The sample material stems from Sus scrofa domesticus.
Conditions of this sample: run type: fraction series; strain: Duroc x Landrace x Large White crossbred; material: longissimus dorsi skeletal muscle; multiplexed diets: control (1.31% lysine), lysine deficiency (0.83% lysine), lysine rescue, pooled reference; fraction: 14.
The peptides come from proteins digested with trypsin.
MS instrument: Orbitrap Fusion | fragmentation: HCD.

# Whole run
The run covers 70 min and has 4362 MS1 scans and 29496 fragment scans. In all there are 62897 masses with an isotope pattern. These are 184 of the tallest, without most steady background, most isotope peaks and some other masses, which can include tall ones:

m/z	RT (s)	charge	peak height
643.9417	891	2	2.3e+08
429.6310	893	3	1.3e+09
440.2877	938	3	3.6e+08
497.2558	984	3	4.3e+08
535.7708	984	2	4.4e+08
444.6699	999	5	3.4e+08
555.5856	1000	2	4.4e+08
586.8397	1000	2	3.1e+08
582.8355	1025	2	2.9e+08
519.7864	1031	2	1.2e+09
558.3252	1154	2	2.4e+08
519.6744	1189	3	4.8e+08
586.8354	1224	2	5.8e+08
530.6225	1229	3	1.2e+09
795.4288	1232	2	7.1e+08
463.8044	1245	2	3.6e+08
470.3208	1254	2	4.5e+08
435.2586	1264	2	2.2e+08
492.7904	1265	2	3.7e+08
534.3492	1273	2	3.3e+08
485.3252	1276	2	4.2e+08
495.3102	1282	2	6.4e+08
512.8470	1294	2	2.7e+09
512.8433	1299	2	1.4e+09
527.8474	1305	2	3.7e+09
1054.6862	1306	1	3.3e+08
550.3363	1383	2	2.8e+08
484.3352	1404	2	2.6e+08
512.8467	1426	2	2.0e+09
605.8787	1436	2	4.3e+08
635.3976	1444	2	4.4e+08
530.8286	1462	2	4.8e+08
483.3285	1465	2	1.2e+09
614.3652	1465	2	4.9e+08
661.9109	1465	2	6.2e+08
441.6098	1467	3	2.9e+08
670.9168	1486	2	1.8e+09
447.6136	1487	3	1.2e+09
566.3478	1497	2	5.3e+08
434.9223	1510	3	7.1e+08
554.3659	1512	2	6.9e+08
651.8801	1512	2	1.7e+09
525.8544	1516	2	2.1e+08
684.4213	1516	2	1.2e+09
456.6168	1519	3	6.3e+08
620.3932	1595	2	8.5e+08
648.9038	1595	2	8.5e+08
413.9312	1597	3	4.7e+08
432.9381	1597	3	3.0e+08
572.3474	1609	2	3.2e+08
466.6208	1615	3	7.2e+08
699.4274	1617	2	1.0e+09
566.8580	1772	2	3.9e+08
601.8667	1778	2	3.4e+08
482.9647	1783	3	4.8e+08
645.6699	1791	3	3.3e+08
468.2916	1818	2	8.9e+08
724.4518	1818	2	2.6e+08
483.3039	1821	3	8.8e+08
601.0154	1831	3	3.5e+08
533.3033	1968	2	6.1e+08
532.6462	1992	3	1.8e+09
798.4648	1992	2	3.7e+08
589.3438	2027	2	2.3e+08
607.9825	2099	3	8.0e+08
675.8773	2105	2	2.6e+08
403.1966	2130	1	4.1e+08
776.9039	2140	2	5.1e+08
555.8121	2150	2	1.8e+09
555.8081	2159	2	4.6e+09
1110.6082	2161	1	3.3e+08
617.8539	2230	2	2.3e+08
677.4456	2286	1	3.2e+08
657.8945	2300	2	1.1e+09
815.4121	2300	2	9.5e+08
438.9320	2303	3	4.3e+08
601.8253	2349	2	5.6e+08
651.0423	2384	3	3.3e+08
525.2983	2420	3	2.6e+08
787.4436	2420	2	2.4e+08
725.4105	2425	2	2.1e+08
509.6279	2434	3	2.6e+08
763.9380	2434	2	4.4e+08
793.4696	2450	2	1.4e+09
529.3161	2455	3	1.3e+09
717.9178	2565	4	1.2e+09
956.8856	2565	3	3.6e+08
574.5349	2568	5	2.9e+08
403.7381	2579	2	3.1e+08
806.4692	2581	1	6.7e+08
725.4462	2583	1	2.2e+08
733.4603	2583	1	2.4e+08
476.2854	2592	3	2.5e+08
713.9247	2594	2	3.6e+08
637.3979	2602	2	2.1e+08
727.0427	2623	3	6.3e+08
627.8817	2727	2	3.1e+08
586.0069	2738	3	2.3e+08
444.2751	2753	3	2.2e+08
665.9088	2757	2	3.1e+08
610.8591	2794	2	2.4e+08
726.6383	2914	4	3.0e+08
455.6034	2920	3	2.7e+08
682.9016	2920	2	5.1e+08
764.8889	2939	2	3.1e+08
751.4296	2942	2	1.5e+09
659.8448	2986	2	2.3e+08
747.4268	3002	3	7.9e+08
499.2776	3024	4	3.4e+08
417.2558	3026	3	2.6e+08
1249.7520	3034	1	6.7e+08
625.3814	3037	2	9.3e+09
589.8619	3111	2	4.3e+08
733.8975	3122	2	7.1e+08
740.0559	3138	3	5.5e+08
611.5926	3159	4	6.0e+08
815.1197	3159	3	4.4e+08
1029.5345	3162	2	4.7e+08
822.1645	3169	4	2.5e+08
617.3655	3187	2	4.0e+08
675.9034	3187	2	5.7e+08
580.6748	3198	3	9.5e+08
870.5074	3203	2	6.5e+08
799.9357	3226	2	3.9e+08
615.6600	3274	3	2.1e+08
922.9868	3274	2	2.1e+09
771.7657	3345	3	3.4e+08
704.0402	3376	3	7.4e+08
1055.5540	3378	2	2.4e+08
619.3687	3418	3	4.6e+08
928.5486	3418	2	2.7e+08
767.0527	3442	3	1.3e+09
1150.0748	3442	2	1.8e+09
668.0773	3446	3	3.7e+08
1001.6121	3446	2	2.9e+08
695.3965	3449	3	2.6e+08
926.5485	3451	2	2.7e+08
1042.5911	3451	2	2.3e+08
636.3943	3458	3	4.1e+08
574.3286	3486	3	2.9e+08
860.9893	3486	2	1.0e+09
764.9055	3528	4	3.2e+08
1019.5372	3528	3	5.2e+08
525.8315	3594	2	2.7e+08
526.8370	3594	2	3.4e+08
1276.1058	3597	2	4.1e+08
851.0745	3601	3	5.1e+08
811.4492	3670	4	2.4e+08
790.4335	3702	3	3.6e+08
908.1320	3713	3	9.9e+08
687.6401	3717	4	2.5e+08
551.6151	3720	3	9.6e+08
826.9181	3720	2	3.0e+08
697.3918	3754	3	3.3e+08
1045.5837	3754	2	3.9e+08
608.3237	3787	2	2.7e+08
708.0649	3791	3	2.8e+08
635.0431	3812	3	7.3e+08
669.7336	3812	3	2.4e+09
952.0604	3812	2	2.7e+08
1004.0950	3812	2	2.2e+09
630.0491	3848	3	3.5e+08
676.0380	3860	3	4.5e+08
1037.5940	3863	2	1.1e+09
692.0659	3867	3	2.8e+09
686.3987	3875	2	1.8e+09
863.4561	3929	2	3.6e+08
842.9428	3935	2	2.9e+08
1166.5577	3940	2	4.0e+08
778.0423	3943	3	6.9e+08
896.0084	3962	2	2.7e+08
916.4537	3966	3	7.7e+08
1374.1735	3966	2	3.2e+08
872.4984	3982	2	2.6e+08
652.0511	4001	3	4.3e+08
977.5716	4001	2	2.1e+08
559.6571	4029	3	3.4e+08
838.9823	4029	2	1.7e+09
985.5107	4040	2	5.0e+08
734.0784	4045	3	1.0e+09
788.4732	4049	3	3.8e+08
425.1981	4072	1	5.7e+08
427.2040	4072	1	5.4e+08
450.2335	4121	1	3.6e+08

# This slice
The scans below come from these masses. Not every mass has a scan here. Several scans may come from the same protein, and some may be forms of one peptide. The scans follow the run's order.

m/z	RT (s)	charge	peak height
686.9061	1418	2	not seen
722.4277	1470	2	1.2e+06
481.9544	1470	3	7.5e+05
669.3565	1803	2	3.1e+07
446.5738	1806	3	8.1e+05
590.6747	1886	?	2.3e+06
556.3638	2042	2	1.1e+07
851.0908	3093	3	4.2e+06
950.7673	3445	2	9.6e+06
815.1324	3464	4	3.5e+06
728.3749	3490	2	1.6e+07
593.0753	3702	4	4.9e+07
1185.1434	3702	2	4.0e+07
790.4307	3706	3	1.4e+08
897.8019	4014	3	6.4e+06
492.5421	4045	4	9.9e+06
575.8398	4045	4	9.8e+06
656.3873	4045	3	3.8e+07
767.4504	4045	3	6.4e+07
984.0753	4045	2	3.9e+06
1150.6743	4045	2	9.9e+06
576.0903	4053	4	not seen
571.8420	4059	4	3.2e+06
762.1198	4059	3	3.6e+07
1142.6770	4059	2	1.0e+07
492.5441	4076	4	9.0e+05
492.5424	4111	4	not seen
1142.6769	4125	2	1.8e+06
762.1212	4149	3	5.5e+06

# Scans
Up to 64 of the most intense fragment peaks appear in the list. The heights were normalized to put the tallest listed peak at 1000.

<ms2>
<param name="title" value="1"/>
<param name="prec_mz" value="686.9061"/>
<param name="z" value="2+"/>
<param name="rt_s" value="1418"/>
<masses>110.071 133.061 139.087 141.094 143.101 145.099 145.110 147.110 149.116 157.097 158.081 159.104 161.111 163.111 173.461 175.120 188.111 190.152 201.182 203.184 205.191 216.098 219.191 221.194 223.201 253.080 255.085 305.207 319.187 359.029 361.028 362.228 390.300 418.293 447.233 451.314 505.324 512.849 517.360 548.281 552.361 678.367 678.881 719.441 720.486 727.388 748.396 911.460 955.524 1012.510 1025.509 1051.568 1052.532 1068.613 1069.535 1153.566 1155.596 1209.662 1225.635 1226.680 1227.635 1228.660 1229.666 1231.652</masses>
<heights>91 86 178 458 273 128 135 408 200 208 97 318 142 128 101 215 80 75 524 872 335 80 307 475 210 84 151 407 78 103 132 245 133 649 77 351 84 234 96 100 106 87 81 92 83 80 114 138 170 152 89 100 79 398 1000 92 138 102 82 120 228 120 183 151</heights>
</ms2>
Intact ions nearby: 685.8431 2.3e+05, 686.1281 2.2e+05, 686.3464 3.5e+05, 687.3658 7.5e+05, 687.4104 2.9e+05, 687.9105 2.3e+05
Match: [iTRAQ8plex]-LSTNTTK[iTRAQ8plex] - 50%; alternatively anything else - 50%
Source protein: Glucose-6-phosphate isomerase (GPI, P08059), if the peptide is right
Ions assigned:
418.293: b1
451.314: y1
955.524: y6
390.300: a1
552.361: y2
505.324: b2

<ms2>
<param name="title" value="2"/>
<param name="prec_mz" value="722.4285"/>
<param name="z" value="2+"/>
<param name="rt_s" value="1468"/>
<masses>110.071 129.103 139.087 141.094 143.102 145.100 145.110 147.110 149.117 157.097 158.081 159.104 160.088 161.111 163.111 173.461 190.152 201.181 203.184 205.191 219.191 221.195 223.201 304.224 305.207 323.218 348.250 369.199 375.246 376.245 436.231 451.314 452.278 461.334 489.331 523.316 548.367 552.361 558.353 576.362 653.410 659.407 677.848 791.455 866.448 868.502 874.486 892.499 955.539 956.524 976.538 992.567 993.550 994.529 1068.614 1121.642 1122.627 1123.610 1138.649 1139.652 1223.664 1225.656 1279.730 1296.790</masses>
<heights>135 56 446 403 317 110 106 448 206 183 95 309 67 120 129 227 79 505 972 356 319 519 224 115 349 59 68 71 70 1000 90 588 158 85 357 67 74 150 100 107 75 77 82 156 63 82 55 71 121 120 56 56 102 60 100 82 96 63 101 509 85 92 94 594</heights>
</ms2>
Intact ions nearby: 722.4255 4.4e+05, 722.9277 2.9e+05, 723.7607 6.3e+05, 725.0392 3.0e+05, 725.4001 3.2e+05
Match: [iTRAQ8plex]-ALSTNTTK[iTRAQ8plex] - 99%
Source protein: Glucose-6-phosphate isomerase (GPI, P08059)
Ions assigned:
376.245: b1
451.314: y1
489.331: b2
791.455: b5
552.361: y2
955.539: y6
576.362: b3
993.550: b7
1068.614: y7
558.353: b3-H2O
461.334: a2
868.502: y5
659.407: b4-H2O
653.410: y3
548.367: a3
892.499: b6
348.250: a1
976.538: b7-NH3
874.486: b6-H2O

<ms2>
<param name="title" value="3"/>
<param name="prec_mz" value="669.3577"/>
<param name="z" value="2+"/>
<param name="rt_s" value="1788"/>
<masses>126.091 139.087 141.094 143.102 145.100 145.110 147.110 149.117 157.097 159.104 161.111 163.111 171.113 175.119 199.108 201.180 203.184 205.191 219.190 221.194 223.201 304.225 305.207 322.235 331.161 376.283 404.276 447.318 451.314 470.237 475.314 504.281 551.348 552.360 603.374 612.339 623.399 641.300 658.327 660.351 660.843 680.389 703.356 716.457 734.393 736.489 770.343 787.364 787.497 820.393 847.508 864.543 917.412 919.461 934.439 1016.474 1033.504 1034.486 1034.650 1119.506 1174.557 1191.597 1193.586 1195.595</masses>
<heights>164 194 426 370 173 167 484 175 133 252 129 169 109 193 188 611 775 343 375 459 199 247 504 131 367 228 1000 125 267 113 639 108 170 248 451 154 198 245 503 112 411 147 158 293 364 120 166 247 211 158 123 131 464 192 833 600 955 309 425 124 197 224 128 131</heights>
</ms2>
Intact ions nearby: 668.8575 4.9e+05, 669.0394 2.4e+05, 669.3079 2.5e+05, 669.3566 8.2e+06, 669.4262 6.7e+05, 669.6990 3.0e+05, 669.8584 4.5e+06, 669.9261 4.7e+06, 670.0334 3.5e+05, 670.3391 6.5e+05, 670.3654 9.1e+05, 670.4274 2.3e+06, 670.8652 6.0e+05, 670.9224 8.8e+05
Match: [iTRAQ8plex]-VFEGNRPTN - 95%
Source protein: Glucose-6-phosphate isomerase (GPI, P08059)
Ions assigned:
404.276: b1
934.439: y8
658.327: y6
917.412: y8-NH3
660.843: precursor-NH3(2+)
331.161: y3
787.364: y7
641.300: y6-NH3
376.283: a1
551.348: b2
770.343: y7-NH3
680.389: b3
470.237: y4-NH3
660.351: precursor-H2O(2+)
504.281: b6(2+)

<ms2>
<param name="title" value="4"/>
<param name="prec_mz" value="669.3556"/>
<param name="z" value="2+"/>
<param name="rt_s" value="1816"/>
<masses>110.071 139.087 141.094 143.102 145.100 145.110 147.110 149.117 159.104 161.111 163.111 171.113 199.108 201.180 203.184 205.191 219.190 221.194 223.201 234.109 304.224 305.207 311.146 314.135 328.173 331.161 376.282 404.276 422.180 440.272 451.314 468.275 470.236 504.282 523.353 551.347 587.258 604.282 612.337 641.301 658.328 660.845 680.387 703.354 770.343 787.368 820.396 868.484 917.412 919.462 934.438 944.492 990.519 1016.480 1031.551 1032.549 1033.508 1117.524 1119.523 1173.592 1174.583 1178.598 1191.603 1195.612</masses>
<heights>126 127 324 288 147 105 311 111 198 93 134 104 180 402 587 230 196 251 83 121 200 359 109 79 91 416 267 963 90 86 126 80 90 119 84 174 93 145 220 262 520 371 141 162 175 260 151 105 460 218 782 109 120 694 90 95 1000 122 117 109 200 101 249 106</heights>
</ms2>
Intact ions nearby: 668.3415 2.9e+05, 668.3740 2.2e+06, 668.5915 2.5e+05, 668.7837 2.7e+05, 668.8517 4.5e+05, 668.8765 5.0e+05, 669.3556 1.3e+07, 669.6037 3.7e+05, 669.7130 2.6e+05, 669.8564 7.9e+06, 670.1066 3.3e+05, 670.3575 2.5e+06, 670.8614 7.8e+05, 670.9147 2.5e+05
Same precursor as scan 3 and at about the same time. The peaks in common include scan 3's b1, b2, b3, b6(2+), y3, y6, y7 and y8.
Match: [iTRAQ8plex]-VFEGNRPTN - 98%
Source protein: Glucose-6-phosphate isomerase (GPI, P08059)
Ions assigned:
404.276: b1
934.438: y8
658.328: y6
917.412: y8-NH3
331.161: y3
660.845: precursor-NH3(2+)
376.282: a1
641.301: y6-NH3
787.368: y7
770.343: y7-NH3
551.347: b2
680.387: b3
234.109: y2
504.282: b6(2+)
328.173: int(GNR)
470.236: y4-NH3
523.353: a2
314.135: y3-NH3

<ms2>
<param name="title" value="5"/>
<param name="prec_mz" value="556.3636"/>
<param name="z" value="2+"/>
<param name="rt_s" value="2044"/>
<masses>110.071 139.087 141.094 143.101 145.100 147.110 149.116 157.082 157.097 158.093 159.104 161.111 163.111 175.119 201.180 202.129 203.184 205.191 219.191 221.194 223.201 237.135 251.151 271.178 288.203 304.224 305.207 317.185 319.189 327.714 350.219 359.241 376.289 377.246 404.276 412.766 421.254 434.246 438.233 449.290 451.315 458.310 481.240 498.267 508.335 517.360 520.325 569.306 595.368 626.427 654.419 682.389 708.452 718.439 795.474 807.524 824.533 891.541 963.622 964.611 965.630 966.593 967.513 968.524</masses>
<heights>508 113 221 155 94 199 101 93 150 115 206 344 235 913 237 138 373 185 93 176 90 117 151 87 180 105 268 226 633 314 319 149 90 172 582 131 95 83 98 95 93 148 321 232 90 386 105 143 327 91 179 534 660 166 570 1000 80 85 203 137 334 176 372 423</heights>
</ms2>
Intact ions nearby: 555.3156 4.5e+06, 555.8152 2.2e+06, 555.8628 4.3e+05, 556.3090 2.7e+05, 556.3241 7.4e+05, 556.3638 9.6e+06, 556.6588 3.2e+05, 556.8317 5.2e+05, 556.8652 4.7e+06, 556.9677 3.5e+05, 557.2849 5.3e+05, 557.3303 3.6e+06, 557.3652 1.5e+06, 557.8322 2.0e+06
Match: [iTRAQ8plex]-VLHVALR - 99%
Source protein: Glucose-6-phosphate isomerase (GPI, P08059)
Ions assigned:
175.119: y1
708.452: y6
404.276: b1
110.071: immonium H
517.360: b2
595.368: y5
350.219: int(LHV)
288.203: y2
654.419: b3
377.246: b4(2+)
359.241: y3
458.310: y4
412.766: b5(2+)
158.093: y1-NH3
421.254: int(LHVA)
626.427: a3
376.289: a1
271.178: y2-NH3
824.533: b5

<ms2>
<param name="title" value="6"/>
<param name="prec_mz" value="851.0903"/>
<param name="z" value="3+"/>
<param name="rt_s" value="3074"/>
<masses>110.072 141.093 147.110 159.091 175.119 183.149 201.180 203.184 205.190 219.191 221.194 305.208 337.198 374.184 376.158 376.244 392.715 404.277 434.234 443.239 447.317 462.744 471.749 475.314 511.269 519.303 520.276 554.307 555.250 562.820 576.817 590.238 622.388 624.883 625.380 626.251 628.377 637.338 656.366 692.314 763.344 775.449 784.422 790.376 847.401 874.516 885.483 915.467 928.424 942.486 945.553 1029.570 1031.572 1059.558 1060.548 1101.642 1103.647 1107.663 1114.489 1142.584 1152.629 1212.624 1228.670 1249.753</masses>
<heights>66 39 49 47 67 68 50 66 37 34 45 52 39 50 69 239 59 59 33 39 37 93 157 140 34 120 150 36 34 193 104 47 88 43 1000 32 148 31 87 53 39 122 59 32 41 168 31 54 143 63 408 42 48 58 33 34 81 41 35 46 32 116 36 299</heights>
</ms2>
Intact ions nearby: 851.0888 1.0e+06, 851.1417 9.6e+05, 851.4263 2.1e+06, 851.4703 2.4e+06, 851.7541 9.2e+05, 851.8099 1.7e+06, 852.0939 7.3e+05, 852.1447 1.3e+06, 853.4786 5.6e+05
Match: [iTRAQ8plex]-VDHQTGPIVWGEPGTNGQHAF - 99%
Source protein: Glucose-6-phosphate isomerase (GPI, P08059)
Ions assigned:
471.749: b6(2+)
520.276: b7(2+)
628.377: a3
928.424: y9
519.303: b2
576.817: b8(2+)
462.744: b6-H2O(2+)
656.366: b3
110.072: immonium H
942.486: b6
784.422: b4
404.277: b1
392.715: b4(2+)
374.184: y3
159.091: immonium W
443.239: b5(2+)
1114.489: y11
555.250: int(PGTNGQ)
511.269: b7-H2O(2+)
434.234: b5-H2O(2+)
1152.629: b8

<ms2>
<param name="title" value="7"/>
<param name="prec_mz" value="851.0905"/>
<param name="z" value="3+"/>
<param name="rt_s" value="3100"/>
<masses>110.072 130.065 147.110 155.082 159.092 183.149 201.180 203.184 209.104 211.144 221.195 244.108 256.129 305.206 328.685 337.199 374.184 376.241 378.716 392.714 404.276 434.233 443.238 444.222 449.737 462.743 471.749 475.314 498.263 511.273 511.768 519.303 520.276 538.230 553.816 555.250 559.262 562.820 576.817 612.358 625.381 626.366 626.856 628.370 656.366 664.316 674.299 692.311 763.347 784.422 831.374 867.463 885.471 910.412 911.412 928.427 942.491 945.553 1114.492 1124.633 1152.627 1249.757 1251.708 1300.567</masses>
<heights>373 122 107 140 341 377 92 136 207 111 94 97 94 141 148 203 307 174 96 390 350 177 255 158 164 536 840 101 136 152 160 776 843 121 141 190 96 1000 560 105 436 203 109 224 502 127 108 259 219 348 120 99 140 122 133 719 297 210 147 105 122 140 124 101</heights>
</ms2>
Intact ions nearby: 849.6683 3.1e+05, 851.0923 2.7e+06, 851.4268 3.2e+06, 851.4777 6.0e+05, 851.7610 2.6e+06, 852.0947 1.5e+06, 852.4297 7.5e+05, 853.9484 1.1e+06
The same precursor as scan 6 and at about the same time. Recurring here: that scan's b6, b6(2+), b7(2+), b8, b8(2+), y3, y9 and y11.
Match: [iTRAQ8plex]-VDHQTGPIVWGEPGTNGQHAF - 99%
Source protein: Glucose-6-phosphate isomerase (GPI, P08059)
Ions assigned:
520.276: b7(2+)
471.749: b6(2+)
519.303: b2
928.427: y9
576.817: b8(2+)
462.743: b6-H2O(2+)
656.366: b3
392.714: b4(2+)
183.149: int(PI-CO)
110.072: immonium H
404.276: b1
784.422: b4
159.092: immonium W
374.184: y3
942.491: b6
443.238: b5(2+)
628.370: a3
209.104: int(HA)
555.250: int(PGTNGQ)
434.233: b5-H2O(2+)
511.768: b7-NH3(2+)
511.273: b7-H2O(2+)
328.685: b3(2+)
1114.492: y11
885.471: b5
155.082: int(GP)
911.412: y9-NH3
1251.708: b9
910.412: y9-H2O
1152.627: b8
831.374: y8
211.144: int(PI)
1124.633: a8
1300.567: y12
867.463: b5-H2O
244.108: int(WG)
559.262: y5
256.129: int(TGP)

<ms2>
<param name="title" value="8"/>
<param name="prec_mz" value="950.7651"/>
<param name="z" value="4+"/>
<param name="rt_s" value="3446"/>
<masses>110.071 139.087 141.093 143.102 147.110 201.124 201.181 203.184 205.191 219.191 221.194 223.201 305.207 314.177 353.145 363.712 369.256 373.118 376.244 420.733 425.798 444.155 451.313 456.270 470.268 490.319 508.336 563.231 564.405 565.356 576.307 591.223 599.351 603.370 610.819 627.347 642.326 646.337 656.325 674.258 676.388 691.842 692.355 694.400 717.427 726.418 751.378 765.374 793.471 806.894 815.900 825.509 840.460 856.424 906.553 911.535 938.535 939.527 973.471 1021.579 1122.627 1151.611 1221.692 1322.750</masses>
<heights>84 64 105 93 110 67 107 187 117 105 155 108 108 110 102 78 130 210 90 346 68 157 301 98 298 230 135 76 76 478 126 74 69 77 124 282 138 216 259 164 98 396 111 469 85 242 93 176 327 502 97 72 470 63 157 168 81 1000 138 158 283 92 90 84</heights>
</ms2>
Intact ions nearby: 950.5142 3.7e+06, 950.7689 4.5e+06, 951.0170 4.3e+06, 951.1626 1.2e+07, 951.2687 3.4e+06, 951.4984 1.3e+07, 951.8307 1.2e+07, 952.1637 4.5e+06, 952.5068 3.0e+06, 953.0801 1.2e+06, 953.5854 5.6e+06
Match: [iTRAQ8plex]-K[iTRAQ8plex]IEPELDGSSPVTSHDSSTN[Deamidated]GLINFIK[iTRAQ8plex] isolated at M+1 - 70%; alternatively [iTRAQ8plex]-K[iTRAQ8plex]IEPELDGSSPVTSHDSSTNGLINFIK[iTRAQ8plex] isolated at M+2 - 10%; alternatively anything else - 20%
Source protein: Glucose-6-phosphate isomerase (GPI, P08059), if the peptide is right
Ions assigned (first sequence):
451.313: y1
490.319: b3(2+)
369.256: b1(2+)
717.427: b7(2+)
110.071: immonium H
603.370: b5(2+)
564.405: y2
825.509: y4
425.798: b2(2+)

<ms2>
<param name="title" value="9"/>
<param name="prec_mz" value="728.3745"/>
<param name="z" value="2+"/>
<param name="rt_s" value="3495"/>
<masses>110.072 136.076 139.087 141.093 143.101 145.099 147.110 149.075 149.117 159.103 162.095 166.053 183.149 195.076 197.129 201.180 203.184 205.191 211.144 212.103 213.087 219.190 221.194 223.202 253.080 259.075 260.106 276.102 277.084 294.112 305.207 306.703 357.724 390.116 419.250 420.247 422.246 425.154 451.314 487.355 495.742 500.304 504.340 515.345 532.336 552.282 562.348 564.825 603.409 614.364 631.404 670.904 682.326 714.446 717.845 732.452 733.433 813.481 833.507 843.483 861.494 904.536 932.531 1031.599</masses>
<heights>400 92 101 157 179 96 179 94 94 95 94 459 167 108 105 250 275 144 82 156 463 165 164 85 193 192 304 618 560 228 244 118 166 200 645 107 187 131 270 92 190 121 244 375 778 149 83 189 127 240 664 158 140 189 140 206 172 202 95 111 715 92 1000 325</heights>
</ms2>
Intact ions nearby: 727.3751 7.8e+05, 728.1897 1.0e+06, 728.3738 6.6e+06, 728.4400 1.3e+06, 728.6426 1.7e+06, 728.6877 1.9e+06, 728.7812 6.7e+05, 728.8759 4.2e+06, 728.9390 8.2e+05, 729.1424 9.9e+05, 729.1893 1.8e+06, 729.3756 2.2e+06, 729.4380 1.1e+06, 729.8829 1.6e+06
Match: [iTRAQ8plex]-NLVTEAVMQM[Oxidation] - 99%
Source protein: Glucose-6-phosphate isomerase (GPI, P08059)
Ions assigned:
932.531: b6
532.336: b2
861.494: b5
631.404: b3
419.250: b1
276.102: y2-H2O
277.084: y2-NH3
166.053: y1
1031.599: b7
260.106: int(MQ)
504.340: a2
294.112: y2
732.452: b4
714.446: b4-H2O
425.154: y3
603.409: a3
843.483: b5-H2O
904.536: a6

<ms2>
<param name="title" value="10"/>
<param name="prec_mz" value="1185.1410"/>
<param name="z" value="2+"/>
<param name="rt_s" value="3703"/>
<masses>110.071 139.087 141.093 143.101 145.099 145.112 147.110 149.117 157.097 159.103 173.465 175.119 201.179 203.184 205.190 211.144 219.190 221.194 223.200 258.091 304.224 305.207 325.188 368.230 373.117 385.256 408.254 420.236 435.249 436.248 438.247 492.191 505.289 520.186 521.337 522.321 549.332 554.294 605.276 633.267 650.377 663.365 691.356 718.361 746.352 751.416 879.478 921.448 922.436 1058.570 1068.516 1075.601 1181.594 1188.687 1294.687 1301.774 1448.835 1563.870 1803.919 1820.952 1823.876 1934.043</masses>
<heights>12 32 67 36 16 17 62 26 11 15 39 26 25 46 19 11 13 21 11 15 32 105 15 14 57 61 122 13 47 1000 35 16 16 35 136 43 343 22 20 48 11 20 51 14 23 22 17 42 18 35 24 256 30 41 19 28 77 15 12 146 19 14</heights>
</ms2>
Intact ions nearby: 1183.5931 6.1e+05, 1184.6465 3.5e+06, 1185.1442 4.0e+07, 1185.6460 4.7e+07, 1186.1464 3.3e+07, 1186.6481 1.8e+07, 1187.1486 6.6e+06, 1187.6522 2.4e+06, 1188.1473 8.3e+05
Match: [iTRAQ8plex]-MIPC[Carbamidomethyl]DFLIPVQTQHPIR - 99%
Source protein: Glucose-6-phosphate isomerase (GPI, P08059)
Ions assigned:
436.248: b1
549.332: b2
1075.601: y9
1820.952: y15
521.337: a2
408.254: a1
1448.835: y12
385.256: y3
373.117: int(PC[Carbamidomethyl]D)
691.356: int(PVQTQH)
633.267: int(PC[Carbamidomethyl]DFL)
522.321: y4
921.448: b5
1188.687: y10
1058.570: y9-NH3
520.186: int(PC[Carbamidomethyl]DF)
1181.594: b7
1301.774: y11
175.119: y1
1068.516: b6
746.352: int(PC[Carbamidomethyl]DFLI)
751.416: y6
554.294: int(PVQTQ)
1294.687: b8
879.478: y7
505.289: y4-NH3
1563.870: y13
325.188: int(PVQ)
258.091: int(PC[Carbamidomethyl])
368.230: y3-NH3
1934.043: y16
1803.919: y15-NH3
110.071: immonium H
650.377: y5
211.144: int(IP)

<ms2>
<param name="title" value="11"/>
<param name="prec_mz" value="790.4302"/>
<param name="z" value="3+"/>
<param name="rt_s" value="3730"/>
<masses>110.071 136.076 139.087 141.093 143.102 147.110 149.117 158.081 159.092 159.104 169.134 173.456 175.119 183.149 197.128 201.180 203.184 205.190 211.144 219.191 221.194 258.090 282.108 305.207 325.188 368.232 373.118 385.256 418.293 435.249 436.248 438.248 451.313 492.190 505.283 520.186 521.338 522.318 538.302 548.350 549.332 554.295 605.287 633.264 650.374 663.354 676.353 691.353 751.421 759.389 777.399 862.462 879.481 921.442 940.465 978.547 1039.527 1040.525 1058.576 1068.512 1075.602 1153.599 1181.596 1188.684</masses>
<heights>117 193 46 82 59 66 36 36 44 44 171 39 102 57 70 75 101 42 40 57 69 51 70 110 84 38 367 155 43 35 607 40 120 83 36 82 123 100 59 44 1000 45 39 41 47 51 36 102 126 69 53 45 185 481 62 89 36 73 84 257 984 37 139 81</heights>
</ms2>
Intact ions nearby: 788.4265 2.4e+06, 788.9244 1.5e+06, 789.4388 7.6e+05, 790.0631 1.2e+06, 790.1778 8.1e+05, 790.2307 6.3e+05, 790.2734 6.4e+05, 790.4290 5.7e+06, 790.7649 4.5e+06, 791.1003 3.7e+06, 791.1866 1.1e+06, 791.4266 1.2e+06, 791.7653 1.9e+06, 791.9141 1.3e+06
The same neutral mass as scan 10, in a different charge state and at about the same time. Shared peaks include scan 10's y1, y3, y4, y5, y6, y7, y9 and y10.
Match: [iTRAQ8plex]-MIPC[Carbamidomethyl]DFLIPVQTQHPIR - 99%
Source protein: Glucose-6-phosphate isomerase (GPI, P08059)
Ions assigned:
549.332: b2
1075.602: y9
436.248: b1
921.442: b5
373.118: int(PC[Carbamidomethyl]D)
1068.512: b6
879.481: y7
169.134: int(PV-CO)
385.256: y3
1181.596: b7
751.421: y6
521.338: a2
110.071: immonium H
175.119: y1
691.353: int(PVQTQH)
522.318: y4
978.547: y8
1058.576: y9-NH3
325.188: int(PVQ)
520.186: int(PC[Carbamidomethyl]DF)
1188.684: y10
1040.525: a6
197.128: int(PV)
538.302: y9(2+)
183.149: int(IP-CO)
258.090: int(PC[Carbamidomethyl])
650.374: y5
862.462: y14(2+)
554.295: int(PVQTQ)
211.144: int(IP)
368.232: y3-NH3
1153.599: a7
505.283: y4-NH3

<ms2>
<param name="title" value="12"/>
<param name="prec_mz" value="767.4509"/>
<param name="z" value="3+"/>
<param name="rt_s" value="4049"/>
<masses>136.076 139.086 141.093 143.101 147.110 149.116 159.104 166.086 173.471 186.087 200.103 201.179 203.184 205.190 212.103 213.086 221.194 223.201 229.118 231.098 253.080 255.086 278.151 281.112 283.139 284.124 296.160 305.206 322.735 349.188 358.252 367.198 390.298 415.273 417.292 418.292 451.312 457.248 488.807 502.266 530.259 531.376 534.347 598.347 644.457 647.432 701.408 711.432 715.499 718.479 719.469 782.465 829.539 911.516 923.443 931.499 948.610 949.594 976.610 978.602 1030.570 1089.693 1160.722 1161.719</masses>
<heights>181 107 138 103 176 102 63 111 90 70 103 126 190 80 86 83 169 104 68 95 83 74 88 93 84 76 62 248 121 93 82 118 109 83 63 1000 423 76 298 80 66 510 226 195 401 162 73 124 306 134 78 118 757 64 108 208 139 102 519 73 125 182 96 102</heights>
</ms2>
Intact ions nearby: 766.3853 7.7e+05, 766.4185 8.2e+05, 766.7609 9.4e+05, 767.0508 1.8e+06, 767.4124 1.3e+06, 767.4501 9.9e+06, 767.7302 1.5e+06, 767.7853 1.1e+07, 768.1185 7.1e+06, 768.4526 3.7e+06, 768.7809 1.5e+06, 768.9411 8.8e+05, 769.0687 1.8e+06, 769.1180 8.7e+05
Match: [iTRAQ8plex]-ILLANFLAQTEALM[Oxidation]K[iTRAQ8plex] - 99%
Source protein: Glucose-6-phosphate isomerase (GPI, P08059)
Ions assigned:
418.292: b1
829.539: b5
976.610: b6
531.376: b2
451.312: y1
644.457: b3
715.499: b4
534.347: y2-CH4SO
598.347: y2
1089.693: b7
647.432: y3-CH4SO
948.610: a6
711.432: y3
782.465: y4
390.298: a1
200.103: int(AQ)
1161.719: b8 M+1
1160.722: b8
231.098: int(TE)
213.086: int(TE-H2O)
186.087: int(AN)
911.516: y5

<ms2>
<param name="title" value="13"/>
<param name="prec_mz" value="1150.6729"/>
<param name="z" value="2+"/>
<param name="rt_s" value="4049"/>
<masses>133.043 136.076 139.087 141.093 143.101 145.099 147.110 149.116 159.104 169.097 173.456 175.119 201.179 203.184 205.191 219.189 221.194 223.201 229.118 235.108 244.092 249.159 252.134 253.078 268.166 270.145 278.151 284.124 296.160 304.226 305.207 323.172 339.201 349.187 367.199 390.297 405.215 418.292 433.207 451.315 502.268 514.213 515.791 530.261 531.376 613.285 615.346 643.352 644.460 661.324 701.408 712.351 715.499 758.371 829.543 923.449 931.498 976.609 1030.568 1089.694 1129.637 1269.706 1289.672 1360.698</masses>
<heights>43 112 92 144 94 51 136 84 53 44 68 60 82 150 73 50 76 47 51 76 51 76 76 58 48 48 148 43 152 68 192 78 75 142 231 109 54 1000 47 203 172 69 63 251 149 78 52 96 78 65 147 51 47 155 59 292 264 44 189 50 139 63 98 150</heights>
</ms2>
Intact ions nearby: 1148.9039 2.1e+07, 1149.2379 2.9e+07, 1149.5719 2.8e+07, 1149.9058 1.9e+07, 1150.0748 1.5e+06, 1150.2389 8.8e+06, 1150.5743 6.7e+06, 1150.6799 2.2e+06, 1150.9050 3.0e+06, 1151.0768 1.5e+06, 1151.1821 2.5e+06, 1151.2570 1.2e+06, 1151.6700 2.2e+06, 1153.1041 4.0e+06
The same neutral mass as scan 12, in a different charge state and at about the same time. Recurring here: scan 12's b1, b2, b3, b4, b5, b6, b7 and y1.
Match: [iTRAQ8plex]-ILLANFLAQTEALM[Oxidation]K[iTRAQ8plex] - 99%
Source protein: Glucose-6-phosphate isomerase (GPI, P08059)
Ions assigned:
418.292: b1
451.315: y1
531.376: b2
390.297: a1
644.460: b3
829.543: b5
1089.694: b7
715.499: b4
976.609: b6

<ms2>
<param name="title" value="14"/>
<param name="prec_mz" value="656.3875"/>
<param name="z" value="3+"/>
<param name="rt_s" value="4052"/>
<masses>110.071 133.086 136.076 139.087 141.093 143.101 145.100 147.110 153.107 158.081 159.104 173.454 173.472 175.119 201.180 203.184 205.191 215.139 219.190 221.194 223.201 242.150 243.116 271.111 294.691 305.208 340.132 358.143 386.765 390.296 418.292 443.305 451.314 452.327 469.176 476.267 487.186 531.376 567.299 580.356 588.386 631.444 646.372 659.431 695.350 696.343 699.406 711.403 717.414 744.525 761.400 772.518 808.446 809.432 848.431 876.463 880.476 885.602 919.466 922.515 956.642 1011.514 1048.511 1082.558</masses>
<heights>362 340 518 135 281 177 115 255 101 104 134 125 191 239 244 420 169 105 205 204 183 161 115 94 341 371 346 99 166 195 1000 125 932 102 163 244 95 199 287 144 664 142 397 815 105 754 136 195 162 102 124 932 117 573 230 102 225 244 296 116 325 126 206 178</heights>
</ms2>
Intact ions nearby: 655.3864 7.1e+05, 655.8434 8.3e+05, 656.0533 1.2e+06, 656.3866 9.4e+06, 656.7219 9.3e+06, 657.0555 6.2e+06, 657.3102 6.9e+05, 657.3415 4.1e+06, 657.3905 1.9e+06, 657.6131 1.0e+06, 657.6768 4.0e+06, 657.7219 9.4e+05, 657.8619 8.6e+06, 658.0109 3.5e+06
Match: [iTRAQ8plex]-ILGALIAMYEHK[iTRAQ8plex] - 99%
Source protein: Glucose-6-phosphate isomerase (GPI, P08059)
Ions assigned:
418.292: b1
451.314: y1
772.518: b5
659.431: b4
136.076: immonium Y
305.208: cleaved tag
110.071: immonium H
294.691: y2(2+)
956.642: b7
885.602: b6
880.476: y4
531.376: b2
390.296: a1
1082.558: y6
717.414: y3
242.150: int(LGA)
631.444: a4
699.406: y3-H2O
1011.514: y5
744.525: a5

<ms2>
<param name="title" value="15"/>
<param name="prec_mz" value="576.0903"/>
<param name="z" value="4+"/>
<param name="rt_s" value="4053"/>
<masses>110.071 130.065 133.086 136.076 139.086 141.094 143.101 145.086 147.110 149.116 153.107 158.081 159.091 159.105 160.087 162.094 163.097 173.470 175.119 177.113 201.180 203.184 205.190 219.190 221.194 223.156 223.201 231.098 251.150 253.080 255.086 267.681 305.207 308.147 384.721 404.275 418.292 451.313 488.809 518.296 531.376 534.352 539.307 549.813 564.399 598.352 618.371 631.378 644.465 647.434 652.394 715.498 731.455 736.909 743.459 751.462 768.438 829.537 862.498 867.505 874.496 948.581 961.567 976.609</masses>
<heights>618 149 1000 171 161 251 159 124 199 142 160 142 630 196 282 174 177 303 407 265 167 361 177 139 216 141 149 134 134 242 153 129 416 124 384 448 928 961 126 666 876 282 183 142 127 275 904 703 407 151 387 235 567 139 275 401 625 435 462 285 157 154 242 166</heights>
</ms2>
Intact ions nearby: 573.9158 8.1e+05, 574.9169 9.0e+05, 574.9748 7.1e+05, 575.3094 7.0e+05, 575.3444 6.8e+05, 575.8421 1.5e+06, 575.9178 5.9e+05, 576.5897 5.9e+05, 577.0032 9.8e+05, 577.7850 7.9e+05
Match: [iTRAQ8plex]-ILLANFLAQTEALM[Oxidation]K[iTRAQ8plex] isolated at M+1 - 95%
Source protein: Glucose-6-phosphate isomerase (GPI, P08059)
Ions assigned:
451.313: y1
418.292: b1
531.376: b2
829.537: b5
644.465: b3
534.352: y2-CH4SO
598.352: y2
715.498: b4
976.609: b6
647.434: y3-CH4SO

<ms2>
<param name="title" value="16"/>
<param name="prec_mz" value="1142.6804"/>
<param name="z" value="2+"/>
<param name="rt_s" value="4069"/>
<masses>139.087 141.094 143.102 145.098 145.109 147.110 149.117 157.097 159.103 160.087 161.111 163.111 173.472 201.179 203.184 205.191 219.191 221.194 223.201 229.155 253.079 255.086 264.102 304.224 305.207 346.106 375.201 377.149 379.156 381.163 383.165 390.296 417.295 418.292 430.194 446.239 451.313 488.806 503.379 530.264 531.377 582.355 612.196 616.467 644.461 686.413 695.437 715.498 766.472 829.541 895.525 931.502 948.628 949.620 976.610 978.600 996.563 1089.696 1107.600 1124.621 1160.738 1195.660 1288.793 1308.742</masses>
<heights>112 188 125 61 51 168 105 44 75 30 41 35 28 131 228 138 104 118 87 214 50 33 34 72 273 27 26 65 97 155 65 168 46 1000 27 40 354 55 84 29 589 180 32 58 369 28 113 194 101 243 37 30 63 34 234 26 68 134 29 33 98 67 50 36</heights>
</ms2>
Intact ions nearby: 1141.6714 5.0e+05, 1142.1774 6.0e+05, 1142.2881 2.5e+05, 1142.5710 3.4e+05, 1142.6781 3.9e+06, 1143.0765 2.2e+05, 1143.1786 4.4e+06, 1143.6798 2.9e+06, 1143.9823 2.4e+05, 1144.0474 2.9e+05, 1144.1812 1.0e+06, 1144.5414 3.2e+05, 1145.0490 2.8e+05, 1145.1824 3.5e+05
Compared with scan 12, the neutral mass is about 15.98 Da lighter. The peaks in common include that scan's b2, b3, b4, b5, b6, b7, b8 and y1. Moved by the same mass: scan 12's y2 to 582.355, y3 to 695.437, y4 to 766.472, y5 to 895.525.
Match: [iTRAQ8plex]-ILLANFLAQTEALMK[iTRAQ8plex] - 99%
Source protein: Glucose-6-phosphate isomerase (GPI, P08059)
Ions assigned:
418.292: b1
531.377: b2
644.461: b3
451.313: y1
829.541: b5
976.610: b6
715.498: b4
582.355: y2
390.296: a1
1089.696: b7
695.437: y3
766.472: y4
1160.738: b8
503.379: a2
996.563: y6
1195.660: y8
616.467: a3
1288.793: b9
446.239: int(LANF)
895.525: y5
1308.742: y9
1124.621: y7
1107.600: y7-NH3
430.194: int(AQTE)
375.201: int(NFL)

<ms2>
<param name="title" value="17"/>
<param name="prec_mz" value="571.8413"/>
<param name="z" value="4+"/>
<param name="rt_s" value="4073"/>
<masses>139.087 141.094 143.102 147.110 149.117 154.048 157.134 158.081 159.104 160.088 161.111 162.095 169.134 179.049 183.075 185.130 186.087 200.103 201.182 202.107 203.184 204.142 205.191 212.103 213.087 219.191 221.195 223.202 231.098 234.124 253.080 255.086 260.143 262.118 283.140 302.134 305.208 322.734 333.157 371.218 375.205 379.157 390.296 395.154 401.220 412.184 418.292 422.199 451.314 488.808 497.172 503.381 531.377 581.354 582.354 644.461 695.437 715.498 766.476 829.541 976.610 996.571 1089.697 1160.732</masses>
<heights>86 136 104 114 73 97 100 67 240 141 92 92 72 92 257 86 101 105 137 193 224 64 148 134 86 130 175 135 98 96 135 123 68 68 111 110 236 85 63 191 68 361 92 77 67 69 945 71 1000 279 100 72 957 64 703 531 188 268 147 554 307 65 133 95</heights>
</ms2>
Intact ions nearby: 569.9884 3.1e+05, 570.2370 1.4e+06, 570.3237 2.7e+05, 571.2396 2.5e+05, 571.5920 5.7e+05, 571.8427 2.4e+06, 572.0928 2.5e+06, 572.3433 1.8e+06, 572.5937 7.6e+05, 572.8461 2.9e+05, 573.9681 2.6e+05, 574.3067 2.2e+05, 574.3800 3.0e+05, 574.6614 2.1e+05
The same neutral mass as scan 16, in a different charge state and at about the same time. Recurring here: scan 16's b6, b7, b8, y1, y2, y3, y4 and y6.
Match: [iTRAQ8plex]-ILLANFLAQTEALMK[iTRAQ8plex] - 99%
Source protein: Glucose-6-phosphate isomerase (GPI, P08059)
Ions assigned:
451.314: y1
531.377: b2
418.292: b1
582.354: y2
829.541: b5
644.461: b3
976.610: b6
715.498: b4
695.437: y3
766.476: y4
1089.697: b7
302.134: int(TEA)
200.103: int(AQ)
186.087: int(AN)
157.134: int(LA-CO)
231.098: int(TE)
234.124: int(NF-CO)
1160.732: b8
390.296: a1
213.087: int(TE-H2O)
185.130: int(LA)
503.381: a2
262.118: int(NF)
996.571: y6
333.157: int(ANF)

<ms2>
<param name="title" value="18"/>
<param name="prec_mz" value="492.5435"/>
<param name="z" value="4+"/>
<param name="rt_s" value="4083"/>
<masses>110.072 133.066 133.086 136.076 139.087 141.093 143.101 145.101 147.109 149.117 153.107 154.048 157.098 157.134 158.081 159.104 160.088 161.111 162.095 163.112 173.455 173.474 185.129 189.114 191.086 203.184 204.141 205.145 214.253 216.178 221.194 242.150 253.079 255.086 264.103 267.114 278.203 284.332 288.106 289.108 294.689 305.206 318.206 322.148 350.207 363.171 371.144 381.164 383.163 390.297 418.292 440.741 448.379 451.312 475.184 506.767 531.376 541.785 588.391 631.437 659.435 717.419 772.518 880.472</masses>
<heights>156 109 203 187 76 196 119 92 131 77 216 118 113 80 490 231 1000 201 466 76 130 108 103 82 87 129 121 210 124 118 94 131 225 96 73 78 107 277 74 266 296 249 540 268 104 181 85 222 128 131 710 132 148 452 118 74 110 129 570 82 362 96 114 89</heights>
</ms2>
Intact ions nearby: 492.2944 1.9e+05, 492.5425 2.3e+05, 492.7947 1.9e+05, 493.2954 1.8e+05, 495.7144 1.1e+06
Same neutral mass as scan 14, at another charge. Recurring here: that scan's b1, b2, b4, b5, y1, y2(2+), y3 and y4.
Match: [iTRAQ8plex]-ILGALIAMYEHK[iTRAQ8plex] - 99%
Source protein: Glucose-6-phosphate isomerase (GPI, P08059)
Ions assigned:
418.292: b1
588.391: b3
451.312: y1
659.435: b4
294.689: y2(2+)
136.076: immonium Y
110.072: immonium H
440.741: y4(2+)
390.297: a1
242.150: int(LGA)
541.785: y6(2+)
772.518: b5
531.376: b2
350.207: y3-H2O(2+)
717.419: y3
880.472: y4
631.437: a4

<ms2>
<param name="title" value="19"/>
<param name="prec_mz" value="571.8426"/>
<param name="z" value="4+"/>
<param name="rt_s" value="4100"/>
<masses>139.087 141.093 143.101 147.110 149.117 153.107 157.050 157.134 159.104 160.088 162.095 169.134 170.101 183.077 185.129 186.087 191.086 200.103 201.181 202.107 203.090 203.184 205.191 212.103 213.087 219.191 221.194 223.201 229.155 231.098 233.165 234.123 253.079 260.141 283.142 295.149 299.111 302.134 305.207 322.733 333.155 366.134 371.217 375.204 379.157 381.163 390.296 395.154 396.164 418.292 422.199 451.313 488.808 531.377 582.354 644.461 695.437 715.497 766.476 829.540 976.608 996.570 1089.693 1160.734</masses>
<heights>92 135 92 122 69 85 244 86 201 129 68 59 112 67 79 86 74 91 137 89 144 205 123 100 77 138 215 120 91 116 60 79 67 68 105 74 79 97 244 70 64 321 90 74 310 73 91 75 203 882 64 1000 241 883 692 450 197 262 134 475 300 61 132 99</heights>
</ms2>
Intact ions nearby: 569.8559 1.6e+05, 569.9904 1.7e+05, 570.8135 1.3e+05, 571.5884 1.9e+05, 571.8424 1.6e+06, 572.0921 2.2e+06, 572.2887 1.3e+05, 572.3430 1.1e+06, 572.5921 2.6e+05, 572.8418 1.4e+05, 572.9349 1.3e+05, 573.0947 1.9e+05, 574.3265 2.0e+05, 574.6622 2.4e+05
The same neutral mass as scan 16, in a different charge state. Recurring here: scan 16's b6, b7, b8, y1, y2, y3, y4 and y6.
Match: [iTRAQ8plex]-ILLANFLAQTEALMK[iTRAQ8plex] - 99%
Source protein: Glucose-6-phosphate isomerase (GPI, P08059)
Ions assigned:
451.313: y1
531.377: b2
418.292: b1
582.354: y2
829.540: b5
644.461: b3
976.608: b6
715.497: b4
695.437: y3
766.476: y4
1089.693: b7
231.098: int(TE)
1160.734: b8
302.134: int(TEA)
390.296: a1
200.103: int(AQ)
186.087: int(AN)
213.087: int(TE-H2O)
333.155: int(ANF)
996.570: y6

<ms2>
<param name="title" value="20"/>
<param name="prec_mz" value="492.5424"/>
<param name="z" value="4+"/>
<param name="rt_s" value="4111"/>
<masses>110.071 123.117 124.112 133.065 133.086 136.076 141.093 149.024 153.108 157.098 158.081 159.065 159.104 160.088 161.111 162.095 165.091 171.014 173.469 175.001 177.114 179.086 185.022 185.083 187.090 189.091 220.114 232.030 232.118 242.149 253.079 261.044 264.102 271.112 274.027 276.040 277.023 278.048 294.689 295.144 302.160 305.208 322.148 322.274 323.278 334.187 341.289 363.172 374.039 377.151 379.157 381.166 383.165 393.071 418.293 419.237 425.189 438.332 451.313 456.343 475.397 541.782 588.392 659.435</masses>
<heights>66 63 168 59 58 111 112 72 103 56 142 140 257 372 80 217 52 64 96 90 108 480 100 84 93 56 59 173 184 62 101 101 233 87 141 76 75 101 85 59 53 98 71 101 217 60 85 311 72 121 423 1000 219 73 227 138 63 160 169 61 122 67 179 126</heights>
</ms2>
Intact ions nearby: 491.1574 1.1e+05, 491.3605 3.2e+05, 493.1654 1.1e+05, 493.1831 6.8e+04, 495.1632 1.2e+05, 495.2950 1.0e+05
The same neutral mass as scan 14, at another charge. Recurring here: scan 14's b1, b4, y1 and y2(2+).
Match: [iTRAQ8plex]-ILGALIAMYEHK[iTRAQ8plex] - 60%; alternatively anything else - 40%
Source protein: Glucose-6-phosphate isomerase (GPI, P08059), if the peptide is right
Ions assigned:
418.293: b1
588.392: b3
451.313: y1
659.435: b4
136.076: immonium Y
305.208: cleaved tag
294.689: y2(2+)
541.782: y6(2+)
110.071: immonium H

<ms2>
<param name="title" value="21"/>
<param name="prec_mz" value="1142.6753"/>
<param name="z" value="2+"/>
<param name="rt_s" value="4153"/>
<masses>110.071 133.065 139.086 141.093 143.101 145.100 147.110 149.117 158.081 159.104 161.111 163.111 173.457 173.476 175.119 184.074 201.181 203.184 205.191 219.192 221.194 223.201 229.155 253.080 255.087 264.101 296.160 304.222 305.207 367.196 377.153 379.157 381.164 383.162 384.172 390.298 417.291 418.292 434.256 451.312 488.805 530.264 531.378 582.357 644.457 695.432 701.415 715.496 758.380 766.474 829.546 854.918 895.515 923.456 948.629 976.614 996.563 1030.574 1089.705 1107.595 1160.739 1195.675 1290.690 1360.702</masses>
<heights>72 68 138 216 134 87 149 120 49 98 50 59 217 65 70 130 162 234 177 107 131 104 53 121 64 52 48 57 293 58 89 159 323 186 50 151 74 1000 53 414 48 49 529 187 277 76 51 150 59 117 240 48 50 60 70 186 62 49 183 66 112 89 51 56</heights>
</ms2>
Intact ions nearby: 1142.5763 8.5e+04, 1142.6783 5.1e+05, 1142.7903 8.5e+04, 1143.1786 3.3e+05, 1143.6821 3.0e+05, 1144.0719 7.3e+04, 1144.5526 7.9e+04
Same neutral mass as scan 17, in a different charge state. The peaks in common include that scan's b6, b7, b8, y1, y2, y3, y4 and y6.
Match: [iTRAQ8plex]-ILLANFLAQTEALMK[iTRAQ8plex] - 99%
Source protein: Glucose-6-phosphate isomerase (GPI, P08059)
Ions assigned:
418.292: b1
531.378: b2
451.312: y1
644.457: b3
829.546: b5
582.357: y2
976.614: b6
1089.705: b7
390.298: a1
715.496: b4
766.474: y4
1160.739: b8
1195.675: y8
695.432: y3
1107.595: y7-NH3
996.563: y6
895.515: y5

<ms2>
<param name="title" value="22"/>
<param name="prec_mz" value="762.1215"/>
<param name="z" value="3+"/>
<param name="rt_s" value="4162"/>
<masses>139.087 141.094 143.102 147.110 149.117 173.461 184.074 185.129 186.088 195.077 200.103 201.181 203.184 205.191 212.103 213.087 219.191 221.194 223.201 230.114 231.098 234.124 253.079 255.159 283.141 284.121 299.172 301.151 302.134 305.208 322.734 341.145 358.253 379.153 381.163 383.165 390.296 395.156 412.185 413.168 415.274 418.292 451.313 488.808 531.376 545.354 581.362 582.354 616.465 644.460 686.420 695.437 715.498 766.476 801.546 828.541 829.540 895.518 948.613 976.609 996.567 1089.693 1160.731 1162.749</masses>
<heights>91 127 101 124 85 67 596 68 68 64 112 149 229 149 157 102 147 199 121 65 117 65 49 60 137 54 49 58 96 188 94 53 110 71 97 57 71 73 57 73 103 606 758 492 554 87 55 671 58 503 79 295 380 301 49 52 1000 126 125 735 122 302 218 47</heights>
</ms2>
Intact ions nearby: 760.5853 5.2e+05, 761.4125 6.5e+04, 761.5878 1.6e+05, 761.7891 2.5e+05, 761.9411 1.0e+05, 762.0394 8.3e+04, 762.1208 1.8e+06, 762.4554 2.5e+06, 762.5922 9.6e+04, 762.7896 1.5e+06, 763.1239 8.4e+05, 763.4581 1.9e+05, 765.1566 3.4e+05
The same neutral mass as scan 19, in a different charge state. Shared peaks include scan 19's b6, b7, b8, y1, y2, y3, y4 and y6.
Match: [iTRAQ8plex]-ILLANFLAQTEALMK[iTRAQ8plex] - 99%
Source protein: Glucose-6-phosphate isomerase (GPI, P08059)
Ions assigned:
829.540: b5
451.313: y1
976.609: b6
582.354: y2
418.292: b1
531.376: b2
644.460: b3
715.498: b4
1089.693: b7
766.476: y4
695.437: y3
1160.731: b8
212.103: int(QT-H2O)
283.141: int(AQT-H2O)
895.518: y5
948.613: a6
996.567: y6
231.098: int(TE)
200.103: int(AQ)
213.087: int(TE-H2O)
302.134: int(TEA)
390.296: a1
185.129: int(LA)
186.088: int(AN)
230.114: int(QT)
301.151: int(AQT)
616.465: a3
284.121: int(TEA-H2O)
299.172: int(LAN)
801.546: a5

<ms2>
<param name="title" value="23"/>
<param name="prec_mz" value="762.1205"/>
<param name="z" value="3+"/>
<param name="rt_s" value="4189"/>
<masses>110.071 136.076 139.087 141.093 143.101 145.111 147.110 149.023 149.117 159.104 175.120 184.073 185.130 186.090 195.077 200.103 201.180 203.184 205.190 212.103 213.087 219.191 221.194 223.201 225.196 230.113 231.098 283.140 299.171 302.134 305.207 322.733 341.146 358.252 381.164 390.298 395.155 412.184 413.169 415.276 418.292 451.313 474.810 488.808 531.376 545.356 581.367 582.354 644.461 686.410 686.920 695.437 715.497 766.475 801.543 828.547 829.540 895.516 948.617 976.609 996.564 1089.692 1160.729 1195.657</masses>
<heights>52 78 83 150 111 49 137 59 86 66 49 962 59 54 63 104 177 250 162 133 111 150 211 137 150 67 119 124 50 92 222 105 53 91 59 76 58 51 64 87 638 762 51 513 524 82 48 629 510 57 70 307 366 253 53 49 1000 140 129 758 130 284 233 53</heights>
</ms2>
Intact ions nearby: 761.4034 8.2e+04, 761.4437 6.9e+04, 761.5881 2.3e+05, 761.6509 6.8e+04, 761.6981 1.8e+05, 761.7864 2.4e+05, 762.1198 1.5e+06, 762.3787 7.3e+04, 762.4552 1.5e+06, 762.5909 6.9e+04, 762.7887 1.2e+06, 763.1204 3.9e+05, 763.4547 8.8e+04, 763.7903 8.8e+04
The same neutral mass as scan 19, in a different charge state. Recurring here: that scan's b6, b7, b8, y1, y2, y3, y4 and y6.
Match: [iTRAQ8plex]-ILLANFLAQTEALMK[iTRAQ8plex] - 99%
Source protein: Glucose-6-phosphate isomerase (GPI, P08059)
Ions assigned:
829.540: b5
451.313: y1
976.609: b6
418.292: b1
582.354: y2
531.376: b2
644.461: b3
715.497: b4
695.437: y3
1089.692: b7
766.475: y4
1160.729: b8
895.516: y5
212.103: int(QT-H2O)
996.564: y6
948.617: a6
231.098: int(TE)
213.087: int(TE-H2O)
200.103: int(AQ)
302.134: int(TEA)
390.298: a1
230.113: int(QT)
801.543: a5
1195.657: y8
299.171: int(LAN)

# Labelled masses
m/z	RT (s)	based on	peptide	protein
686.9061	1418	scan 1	[iTRAQ8plex]-LSTNTTK[iTRAQ8plex] (only a guess)	GPI, if the peptide is right
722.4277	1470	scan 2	[iTRAQ8plex]-ALSTNTTK[iTRAQ8plex]	GPI
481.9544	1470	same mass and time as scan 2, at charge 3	[iTRAQ8plex]-ALSTNTTK[iTRAQ8plex]	GPI
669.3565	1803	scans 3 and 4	[iTRAQ8plex]-VFEGNRPTN	GPI
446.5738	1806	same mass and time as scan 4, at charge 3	[iTRAQ8plex]-VFEGNRPTN	GPI
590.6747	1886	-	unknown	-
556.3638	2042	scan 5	[iTRAQ8plex]-VLHVALR	GPI
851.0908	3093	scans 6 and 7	[iTRAQ8plex]-VDHQTGPIVWGEPGTNGQHAF	GPI
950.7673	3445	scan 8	[iTRAQ8plex]-K[iTRAQ8plex]IEPELDGSSPVTSHDSSTN[Deamidated]GLINFIK[iTRAQ8plex] isolated at M+1 (uncertain)	GPI, if the peptide is right
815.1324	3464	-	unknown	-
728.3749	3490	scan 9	[iTRAQ8plex]-NLVTEAVMQM[Oxidation]	GPI
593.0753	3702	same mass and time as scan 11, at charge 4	[iTRAQ8plex]-MIPC[Carbamidomethyl]DFLIPVQTQHPIR	GPI
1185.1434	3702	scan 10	[iTRAQ8plex]-MIPC[Carbamidomethyl]DFLIPVQTQHPIR	GPI
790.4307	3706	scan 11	[iTRAQ8plex]-MIPC[Carbamidomethyl]DFLIPVQTQHPIR	GPI
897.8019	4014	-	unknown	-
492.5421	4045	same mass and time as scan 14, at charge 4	[iTRAQ8plex]-ILGALIAMYEHK[iTRAQ8plex]	GPI
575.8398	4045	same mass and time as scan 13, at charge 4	[iTRAQ8plex]-ILLANFLAQTEALM[Oxidation]K[iTRAQ8plex]	GPI
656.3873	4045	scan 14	[iTRAQ8plex]-ILGALIAMYEHK[iTRAQ8plex]	GPI
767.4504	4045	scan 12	[iTRAQ8plex]-ILLANFLAQTEALM[Oxidation]K[iTRAQ8plex]	GPI
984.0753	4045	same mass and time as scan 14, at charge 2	[iTRAQ8plex]-ILGALIAMYEHK[iTRAQ8plex]	GPI
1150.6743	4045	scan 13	[iTRAQ8plex]-ILLANFLAQTEALM[Oxidation]K[iTRAQ8plex]	GPI
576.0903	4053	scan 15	[iTRAQ8plex]-ILLANFLAQTEALM[Oxidation]K[iTRAQ8plex] isolated at M+1	GPI
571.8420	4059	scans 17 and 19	[iTRAQ8plex]-ILLANFLAQTEALMK[iTRAQ8plex]	GPI
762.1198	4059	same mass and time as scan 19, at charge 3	[iTRAQ8plex]-ILLANFLAQTEALMK[iTRAQ8plex]	GPI
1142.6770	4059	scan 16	[iTRAQ8plex]-ILLANFLAQTEALMK[iTRAQ8plex]	GPI
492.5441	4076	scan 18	[iTRAQ8plex]-ILGALIAMYEHK[iTRAQ8plex]	GPI
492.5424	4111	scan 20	[iTRAQ8plex]-ILGALIAMYEHK[iTRAQ8plex] (uncertain)	GPI, if the peptide is right
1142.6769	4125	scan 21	[iTRAQ8plex]-ILLANFLAQTEALMK[iTRAQ8plex]	GPI
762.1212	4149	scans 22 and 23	[iTRAQ8plex]-ILLANFLAQTEALMK[iTRAQ8plex]	GPI

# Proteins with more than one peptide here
- Scans 2, 3, 4, 5, 6, 7, 9, 10, 11, 12, 13, 14, 15, 16, 17, 18, 19, 21, 22 and 23: 8 peptides of Glucose-6-phosphate isomerase (GPI, P08059). These scans cover residues 58-67, 98-104, 245-252, 371-391, 401-417, 424-438, 467-475 and 486-497 of its 558 residues. Scans 1, 8 and 20 may belong here too.